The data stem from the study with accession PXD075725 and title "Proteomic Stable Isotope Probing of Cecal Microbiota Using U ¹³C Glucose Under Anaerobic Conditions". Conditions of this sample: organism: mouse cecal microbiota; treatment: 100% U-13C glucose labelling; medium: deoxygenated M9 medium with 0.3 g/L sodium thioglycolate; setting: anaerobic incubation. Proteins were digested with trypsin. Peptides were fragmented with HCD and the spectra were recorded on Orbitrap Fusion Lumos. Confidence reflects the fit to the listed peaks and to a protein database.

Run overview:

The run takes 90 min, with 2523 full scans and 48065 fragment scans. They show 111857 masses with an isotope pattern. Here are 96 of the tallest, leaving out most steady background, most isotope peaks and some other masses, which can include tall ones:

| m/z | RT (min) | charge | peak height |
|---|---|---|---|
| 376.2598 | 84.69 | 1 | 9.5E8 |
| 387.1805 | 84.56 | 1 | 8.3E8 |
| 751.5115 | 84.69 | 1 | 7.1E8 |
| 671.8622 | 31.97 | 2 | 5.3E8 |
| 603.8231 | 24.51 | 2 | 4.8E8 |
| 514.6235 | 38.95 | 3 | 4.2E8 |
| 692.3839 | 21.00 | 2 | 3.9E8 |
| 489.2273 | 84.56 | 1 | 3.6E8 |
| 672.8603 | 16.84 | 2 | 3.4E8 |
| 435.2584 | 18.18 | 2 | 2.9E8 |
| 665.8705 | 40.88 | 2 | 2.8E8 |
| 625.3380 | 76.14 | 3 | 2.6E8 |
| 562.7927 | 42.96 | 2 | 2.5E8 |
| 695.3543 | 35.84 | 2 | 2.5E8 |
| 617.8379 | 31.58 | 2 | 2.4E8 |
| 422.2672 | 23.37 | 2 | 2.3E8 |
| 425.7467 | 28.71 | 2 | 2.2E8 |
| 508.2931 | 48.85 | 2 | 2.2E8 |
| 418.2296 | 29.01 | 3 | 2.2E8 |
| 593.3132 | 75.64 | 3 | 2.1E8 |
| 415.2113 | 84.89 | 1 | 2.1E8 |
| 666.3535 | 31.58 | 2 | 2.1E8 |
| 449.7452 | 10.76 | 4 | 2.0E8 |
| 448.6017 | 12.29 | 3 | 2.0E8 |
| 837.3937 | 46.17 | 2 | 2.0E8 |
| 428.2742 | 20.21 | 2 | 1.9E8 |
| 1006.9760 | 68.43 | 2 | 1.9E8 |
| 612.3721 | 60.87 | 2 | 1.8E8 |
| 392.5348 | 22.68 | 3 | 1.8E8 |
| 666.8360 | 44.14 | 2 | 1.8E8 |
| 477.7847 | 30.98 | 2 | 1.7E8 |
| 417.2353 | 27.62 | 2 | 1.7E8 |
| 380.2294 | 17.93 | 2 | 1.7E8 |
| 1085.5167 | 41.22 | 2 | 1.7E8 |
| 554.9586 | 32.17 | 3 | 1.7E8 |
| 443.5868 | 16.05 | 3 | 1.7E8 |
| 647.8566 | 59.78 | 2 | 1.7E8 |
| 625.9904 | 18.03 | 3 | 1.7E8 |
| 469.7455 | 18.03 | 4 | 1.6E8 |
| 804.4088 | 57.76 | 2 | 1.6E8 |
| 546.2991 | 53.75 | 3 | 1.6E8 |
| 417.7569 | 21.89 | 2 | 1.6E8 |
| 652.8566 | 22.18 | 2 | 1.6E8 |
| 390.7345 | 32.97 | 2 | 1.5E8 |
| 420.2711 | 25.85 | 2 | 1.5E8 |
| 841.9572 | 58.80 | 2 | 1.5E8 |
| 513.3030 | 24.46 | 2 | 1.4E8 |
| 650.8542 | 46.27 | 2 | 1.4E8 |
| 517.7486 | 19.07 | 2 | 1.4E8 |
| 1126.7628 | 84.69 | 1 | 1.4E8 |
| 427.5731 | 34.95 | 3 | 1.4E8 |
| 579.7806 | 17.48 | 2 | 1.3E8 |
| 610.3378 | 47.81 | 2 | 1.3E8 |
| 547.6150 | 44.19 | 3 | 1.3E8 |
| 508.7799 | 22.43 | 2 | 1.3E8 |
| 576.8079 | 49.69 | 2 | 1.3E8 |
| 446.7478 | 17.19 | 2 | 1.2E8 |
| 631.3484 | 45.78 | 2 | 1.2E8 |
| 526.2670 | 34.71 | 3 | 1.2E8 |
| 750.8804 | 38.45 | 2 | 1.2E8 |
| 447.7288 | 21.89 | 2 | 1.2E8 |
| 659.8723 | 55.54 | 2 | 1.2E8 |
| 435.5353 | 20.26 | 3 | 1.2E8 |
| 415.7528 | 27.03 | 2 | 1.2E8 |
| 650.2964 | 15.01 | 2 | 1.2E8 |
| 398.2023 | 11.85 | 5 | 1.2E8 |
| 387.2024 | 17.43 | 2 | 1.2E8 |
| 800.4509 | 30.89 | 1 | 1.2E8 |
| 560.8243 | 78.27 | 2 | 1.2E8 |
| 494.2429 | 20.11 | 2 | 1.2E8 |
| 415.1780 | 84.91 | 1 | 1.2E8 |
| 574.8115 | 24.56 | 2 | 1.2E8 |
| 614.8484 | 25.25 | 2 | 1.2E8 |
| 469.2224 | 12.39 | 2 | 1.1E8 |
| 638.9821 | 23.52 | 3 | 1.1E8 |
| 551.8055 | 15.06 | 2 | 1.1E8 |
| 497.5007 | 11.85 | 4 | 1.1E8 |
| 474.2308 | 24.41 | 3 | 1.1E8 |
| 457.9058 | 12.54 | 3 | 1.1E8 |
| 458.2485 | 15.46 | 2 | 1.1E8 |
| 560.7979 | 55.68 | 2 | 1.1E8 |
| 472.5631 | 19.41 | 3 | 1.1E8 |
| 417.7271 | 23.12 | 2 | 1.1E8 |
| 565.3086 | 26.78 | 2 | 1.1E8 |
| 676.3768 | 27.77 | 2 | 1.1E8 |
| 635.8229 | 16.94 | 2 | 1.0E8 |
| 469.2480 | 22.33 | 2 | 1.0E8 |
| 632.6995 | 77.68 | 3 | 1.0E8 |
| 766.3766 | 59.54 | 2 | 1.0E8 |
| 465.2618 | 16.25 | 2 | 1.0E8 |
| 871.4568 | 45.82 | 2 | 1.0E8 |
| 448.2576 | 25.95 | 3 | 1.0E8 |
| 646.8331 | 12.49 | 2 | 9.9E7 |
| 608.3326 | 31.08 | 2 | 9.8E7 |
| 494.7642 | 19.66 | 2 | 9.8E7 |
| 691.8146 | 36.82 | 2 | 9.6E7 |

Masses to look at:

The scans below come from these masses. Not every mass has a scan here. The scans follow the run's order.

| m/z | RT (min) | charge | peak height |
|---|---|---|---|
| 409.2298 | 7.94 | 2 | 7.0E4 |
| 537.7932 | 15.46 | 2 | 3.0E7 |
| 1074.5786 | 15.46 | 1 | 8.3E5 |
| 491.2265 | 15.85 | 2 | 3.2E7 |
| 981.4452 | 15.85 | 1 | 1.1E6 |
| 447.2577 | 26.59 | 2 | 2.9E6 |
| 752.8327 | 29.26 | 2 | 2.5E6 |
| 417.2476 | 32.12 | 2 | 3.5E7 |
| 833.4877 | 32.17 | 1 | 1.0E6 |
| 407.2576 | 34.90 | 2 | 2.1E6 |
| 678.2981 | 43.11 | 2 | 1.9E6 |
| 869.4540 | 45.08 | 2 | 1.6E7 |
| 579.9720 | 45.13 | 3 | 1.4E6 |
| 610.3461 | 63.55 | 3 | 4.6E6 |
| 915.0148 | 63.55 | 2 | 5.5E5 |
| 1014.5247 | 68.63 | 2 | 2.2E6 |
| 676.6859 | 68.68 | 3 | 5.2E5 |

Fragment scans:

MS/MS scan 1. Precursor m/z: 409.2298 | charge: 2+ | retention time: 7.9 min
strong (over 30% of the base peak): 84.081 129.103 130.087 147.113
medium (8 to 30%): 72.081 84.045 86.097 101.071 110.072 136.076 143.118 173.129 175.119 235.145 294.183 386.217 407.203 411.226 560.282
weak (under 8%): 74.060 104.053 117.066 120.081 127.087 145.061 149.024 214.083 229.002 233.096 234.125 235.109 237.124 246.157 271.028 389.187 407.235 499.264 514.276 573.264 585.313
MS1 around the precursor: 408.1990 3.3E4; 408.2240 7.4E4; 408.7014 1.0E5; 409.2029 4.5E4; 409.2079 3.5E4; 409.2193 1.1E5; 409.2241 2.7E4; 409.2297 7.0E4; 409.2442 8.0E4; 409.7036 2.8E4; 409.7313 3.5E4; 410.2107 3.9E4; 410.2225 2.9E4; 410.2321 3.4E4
Explained peaks: no ion series assigned
What it could be: unassigned

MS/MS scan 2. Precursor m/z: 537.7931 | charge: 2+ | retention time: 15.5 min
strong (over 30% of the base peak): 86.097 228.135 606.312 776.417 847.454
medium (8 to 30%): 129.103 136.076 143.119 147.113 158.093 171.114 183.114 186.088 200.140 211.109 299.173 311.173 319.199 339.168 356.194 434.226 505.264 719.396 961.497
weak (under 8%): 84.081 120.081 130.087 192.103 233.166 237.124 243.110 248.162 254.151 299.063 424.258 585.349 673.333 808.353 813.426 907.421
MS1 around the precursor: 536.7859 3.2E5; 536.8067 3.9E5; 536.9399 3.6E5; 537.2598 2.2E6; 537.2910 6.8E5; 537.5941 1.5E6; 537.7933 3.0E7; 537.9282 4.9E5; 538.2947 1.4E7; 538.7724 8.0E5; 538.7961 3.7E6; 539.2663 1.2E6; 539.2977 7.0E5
Explained peaks: 86.097 L/I immonium, 228.135 b2, 606.312 y6, 847.454 y9, 776.417 y8, 339.168 b4-NH3, 211.109 b2-NH3, 143.119 int(GL-CO), 719.396 y7, 299.173 b3, 505.264 y5, 129.103 y1-H2O, 961.497 y10, 200.140 a2, 319.199 y3, 147.113 y1, 186.088 int(NA), 158.093 int(NA-CO), 171.114 int(GL), 434.226 y4, 356.194 b4, 84.081 K-NH3 immonium, 248.162 y2, 243.110 int(NAG), 130.087 y1-NH3
What it could be: {"LNAGLTADATK": "99%"}

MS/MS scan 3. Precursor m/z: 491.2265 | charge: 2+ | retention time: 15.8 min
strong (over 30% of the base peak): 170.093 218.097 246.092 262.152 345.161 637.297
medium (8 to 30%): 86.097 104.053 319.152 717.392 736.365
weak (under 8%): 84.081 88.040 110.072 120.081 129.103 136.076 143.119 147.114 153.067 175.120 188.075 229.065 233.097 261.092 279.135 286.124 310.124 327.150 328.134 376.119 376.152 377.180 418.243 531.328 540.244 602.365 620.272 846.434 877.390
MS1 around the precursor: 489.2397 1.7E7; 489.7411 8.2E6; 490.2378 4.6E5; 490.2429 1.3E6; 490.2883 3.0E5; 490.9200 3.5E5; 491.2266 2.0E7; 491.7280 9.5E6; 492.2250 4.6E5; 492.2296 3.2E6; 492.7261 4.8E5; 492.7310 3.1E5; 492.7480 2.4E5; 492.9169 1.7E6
Explained peaks: 637.297 y5, 218.097 a2, 246.092 b2, 262.152 y2, 345.161 b3, 736.365 y6, 319.152 y5++, 104.053 M immonium, 136.076 Y immonium, 328.134 b3-NH3, 175.120 y1, 88.040 D immonium, 229.065 b2-NH3, 540.244 y4, 620.272 y5-NH3, 327.150 b3-H2O, 376.152 int(PYD), 377.180 y3
What it could be: {"NMVPYDSR": "99%"}

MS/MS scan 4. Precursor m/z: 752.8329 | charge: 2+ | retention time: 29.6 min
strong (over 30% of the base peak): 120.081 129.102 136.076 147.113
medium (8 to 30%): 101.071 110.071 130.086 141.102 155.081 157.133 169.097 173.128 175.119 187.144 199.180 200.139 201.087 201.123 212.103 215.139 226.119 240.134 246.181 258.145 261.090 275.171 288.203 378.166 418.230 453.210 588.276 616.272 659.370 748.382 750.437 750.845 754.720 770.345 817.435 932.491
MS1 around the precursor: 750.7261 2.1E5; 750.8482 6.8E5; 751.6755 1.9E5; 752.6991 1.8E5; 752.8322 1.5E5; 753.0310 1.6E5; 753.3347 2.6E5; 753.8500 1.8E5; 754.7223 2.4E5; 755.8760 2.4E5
Explained peaks: 129.102 y1-H2O, 136.076 Y immonium, 147.113 y1, 120.081 F immonium, 226.119 b3, 130.086 y1-NH3, 258.145 y2-H2O, 141.102 a2, 169.097 b2, 101.071 Q immonium
What it could be: {"APGAYFSEQYDEK": "90%"}

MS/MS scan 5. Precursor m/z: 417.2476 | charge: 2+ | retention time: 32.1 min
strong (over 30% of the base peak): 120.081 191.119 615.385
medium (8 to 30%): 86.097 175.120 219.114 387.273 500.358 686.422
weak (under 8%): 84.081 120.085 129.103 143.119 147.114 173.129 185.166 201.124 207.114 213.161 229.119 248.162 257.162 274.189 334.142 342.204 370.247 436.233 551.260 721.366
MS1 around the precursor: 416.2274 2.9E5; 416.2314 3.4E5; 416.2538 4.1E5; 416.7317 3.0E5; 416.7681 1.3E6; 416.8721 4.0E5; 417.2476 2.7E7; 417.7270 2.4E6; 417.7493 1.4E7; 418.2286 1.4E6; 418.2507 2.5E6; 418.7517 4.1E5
Explained peaks: 120.081 F immonium, 615.385 y5, 191.119 a2, 86.097 L/I immonium, 686.422 y6, 500.358 y4, 175.120 y1, 387.273 y3, 219.114 b2, 334.142 b3, 185.166 int(IV-CO), 201.124 int(DI-CO), 257.162 y2-NH3, 274.189 y2, 342.204 int(DII), 229.119 int(DI), 213.161 int(IV), 370.247 y3-NH3
What it could be: {"FADIIVR": "99%"}

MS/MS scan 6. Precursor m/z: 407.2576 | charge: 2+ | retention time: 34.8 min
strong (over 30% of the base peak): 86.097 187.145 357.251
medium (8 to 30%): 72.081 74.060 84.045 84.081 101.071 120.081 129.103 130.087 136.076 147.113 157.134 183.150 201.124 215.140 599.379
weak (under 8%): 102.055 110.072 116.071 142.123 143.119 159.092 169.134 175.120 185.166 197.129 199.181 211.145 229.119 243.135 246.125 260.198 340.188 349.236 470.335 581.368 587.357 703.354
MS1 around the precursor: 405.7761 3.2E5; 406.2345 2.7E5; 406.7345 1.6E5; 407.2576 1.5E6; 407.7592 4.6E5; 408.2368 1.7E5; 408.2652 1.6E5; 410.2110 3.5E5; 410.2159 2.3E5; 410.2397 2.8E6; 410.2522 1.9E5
Explained peaks: 86.097 L/I immonium, 187.145 a2, 357.251 y3, 129.103 y1-H2O, 599.379 y5, 147.113 y1, 84.081 K-NH3 immonium, 183.150 int(LP-CO), 84.045 E-H2O immonium, 215.140 b2, 74.060 a1, 130.087 y1-NH3, 211.145 int(LP), 470.335 y4, 581.368 y5-H2O, 243.135 int(IE), 260.198 y2, 102.055 E immonium, 197.129 b2-H2O, 340.188 int(ELP)
What it could be: {"TIELPIK": "90%"}

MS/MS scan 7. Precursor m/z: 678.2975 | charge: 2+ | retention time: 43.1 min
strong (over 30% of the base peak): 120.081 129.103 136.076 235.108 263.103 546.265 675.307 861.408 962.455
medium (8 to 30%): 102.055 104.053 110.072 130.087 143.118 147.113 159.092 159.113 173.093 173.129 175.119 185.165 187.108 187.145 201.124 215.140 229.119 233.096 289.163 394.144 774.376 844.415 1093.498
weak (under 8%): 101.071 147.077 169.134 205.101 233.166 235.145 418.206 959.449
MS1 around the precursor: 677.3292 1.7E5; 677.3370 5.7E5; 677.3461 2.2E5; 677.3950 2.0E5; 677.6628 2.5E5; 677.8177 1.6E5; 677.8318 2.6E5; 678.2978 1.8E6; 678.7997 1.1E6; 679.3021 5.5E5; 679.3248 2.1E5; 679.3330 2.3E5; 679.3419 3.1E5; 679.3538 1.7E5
Explained peaks: 235.108 a2, 675.307 y6, 962.455 y9, 861.408 y8, 263.103 b2, 546.265 y5, 120.081 F immonium, 774.376 y7, 175.119 y1, 201.124 int(VE-CO), 104.053 M immonium, 289.163 y2, 1093.498 y10, 233.096 int(MT), 394.144 b3, 229.119 int(VE), 187.108 int(SV), 102.055 E immonium, 159.113 int(SV-CO), 205.101 int(MT-CO), 418.206 y3
What it could be: {"DFMTSVEGAENR": "99%"}

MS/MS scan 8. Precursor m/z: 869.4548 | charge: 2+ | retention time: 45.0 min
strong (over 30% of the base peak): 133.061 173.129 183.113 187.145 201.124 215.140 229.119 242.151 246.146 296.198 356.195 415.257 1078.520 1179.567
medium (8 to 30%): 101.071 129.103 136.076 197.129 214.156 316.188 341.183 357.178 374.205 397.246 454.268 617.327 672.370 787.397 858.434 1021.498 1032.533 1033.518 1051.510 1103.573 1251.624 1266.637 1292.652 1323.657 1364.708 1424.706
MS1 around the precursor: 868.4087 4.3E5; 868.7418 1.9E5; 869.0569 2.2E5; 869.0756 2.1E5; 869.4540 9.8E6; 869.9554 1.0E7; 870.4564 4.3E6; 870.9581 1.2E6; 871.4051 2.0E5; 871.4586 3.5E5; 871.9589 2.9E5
Explained peaks: 246.146 y2, 296.198 b3-H2O, 133.061 y1, 201.124 b2, 173.129 a2, 215.140 int(TI), 242.151 int(LQ), 187.145 int(TI-CO), 415.257 b4, 183.113 b2-H2O, 229.119 y2-NH3, 356.195 y3-H2O, 1103.573 y11, 1323.657 y13, 136.076 Y immonium, 101.071 Q immonium, 1032.533 y10, 374.205 y3, 1424.706 y14, 214.156 int(LQ-CO), 397.246 b4-H2O, 316.188 int(TIT), 1364.708 b14, 454.268 b5-H2O, 1251.624 b13, 617.327 b6-H2O, 357.178 y3-NH3, 197.129 int(TI-H2O), 1266.637 y12
What it could be: {"VTITGYADKGTGSLQLN": "99%"}

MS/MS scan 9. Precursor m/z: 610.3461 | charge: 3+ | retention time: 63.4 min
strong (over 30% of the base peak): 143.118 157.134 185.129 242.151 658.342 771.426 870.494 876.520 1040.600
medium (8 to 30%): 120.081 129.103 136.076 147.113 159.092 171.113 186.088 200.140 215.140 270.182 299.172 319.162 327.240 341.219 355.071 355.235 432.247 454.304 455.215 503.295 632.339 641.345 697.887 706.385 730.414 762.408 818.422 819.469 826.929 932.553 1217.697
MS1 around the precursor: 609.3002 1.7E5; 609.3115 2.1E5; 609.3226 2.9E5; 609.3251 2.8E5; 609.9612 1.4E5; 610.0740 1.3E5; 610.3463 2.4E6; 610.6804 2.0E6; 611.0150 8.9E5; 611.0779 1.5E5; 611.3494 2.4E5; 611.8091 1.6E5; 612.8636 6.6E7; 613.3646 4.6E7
Explained peaks: 157.134 a2, 185.129 b2, 876.520 y7, 136.076 Y immonium, 1217.697 y10, 299.172 b3, 129.103 y1-H2O, 147.113 y1, 730.414 y12++
What it could be: {"IANAIEPMIPYKDILK": "90%"}

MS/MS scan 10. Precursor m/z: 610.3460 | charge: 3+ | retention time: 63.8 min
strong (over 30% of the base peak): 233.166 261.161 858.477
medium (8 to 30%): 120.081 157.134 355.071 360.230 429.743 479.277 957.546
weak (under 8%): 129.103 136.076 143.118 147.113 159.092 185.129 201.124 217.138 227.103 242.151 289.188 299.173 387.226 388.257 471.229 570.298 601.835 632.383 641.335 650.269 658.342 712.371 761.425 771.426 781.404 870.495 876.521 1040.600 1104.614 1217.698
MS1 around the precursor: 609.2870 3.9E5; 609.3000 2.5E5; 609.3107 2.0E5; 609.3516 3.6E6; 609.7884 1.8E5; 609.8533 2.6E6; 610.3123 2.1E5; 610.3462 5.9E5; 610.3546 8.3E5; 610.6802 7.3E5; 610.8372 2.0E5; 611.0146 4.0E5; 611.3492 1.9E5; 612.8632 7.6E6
Same precursor as scan 9 and at about the same time. The peaks in common include that scan's b2, b3, y1, y7 and y10.
Explained peaks: 858.477 y15++, 157.134 a2, 136.076 Y immonium, 129.103 y1-H2O, 876.521 y7, 185.129 b2, 471.229 int(IEPM), 147.113 y1, 1217.698 y10, 299.173 b3
What it could be: {"IANAIEPMIPYKDILK": "90%"}

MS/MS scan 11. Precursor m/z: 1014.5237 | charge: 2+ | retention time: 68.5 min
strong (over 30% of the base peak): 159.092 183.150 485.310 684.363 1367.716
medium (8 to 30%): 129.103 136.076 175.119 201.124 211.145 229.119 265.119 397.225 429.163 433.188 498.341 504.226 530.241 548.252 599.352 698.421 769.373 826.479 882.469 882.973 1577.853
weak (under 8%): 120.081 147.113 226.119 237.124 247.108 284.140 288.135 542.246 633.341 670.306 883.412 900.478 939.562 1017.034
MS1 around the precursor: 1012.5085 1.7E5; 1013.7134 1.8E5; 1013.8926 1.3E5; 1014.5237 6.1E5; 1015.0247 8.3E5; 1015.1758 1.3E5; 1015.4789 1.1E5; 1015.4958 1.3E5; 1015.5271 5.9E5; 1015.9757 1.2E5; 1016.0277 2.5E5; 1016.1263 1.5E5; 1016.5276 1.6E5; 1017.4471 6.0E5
Explained peaks: 159.092 W immonium, 1367.716 y12, 183.150 int(PI-CO), 684.363 y12++, 485.310 y4, 433.188 b3-H2O, 599.352 y5, 397.225 int(WPI), 1577.853 y14, 136.076 Y immonium, 882.973 y15++ 13C, 548.252 b4, 129.103 y1-H2O, 826.479 y7, 211.145 int(PI), 530.241 b4-H2O, 882.469 y15++, 698.421 y6, 429.163 int(PSDE), 265.119 b2, 542.246 int(PSDEI), 670.306 int(PSDEIQ), 237.124 a2, 284.140 int(WP), 247.108 b2-H2O, 939.562 y8, 288.135 int(TW), 147.113 y1, 226.119 int(PQ)
What it could be: {"YTWPIPSDEIQVNPQLK": "99%"}

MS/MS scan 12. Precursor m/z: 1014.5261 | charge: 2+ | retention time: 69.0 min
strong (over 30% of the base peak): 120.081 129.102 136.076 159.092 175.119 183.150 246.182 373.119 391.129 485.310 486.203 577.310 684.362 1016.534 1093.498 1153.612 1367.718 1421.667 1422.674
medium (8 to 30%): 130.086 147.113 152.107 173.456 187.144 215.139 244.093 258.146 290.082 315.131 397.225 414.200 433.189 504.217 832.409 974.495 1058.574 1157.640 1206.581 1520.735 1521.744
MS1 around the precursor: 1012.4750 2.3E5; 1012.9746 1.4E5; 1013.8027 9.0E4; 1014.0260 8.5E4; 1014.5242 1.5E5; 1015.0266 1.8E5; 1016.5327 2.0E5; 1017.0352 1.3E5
The same precursor as scan 11 and at about the same time. Recurring here: that scan's y1, y4, y12 and y12++.
Explained peaks: 159.092 W immonium, 1367.718 y12, 136.076 Y immonium, 129.102 y1-H2O, 684.362 y12++, 485.310 y4, 147.113 y1, 433.189 b3-H2O, 130.086 y1-NH3, 397.225 int(WPI)
What it could be: {"YTWPIPSDEIQVNPQLK": "60%"}

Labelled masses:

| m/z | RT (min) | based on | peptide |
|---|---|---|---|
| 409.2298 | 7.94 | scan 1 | unassigned |
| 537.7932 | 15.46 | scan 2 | LNAGLTADATK |
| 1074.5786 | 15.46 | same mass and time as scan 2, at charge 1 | LNAGLTADATK |
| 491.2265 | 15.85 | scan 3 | NMVPYDSR |
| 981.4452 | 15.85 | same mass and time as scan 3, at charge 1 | NMVPYDSR |
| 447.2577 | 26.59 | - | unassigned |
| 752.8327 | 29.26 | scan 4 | APGAYFSEQYDEK |
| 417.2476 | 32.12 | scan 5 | FADIIVR |
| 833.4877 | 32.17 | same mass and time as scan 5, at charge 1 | FADIIVR |
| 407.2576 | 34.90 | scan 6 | TIELPIK |
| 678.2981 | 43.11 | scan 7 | DFMTSVEGAENR |
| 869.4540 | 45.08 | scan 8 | VTITGYADKGTGSLQLN |
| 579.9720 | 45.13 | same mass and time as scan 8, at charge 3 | VTITGYADKGTGSLQLN |
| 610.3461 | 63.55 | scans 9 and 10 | IANAIEPMIPYKDILK |
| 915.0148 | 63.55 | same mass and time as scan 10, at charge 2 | IANAIEPMIPYKDILK |
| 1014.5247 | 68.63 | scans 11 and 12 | YTWPIPSDEIQVNPQLK |
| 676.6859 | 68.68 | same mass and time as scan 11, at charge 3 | YTWPIPSDEIQVNPQLK |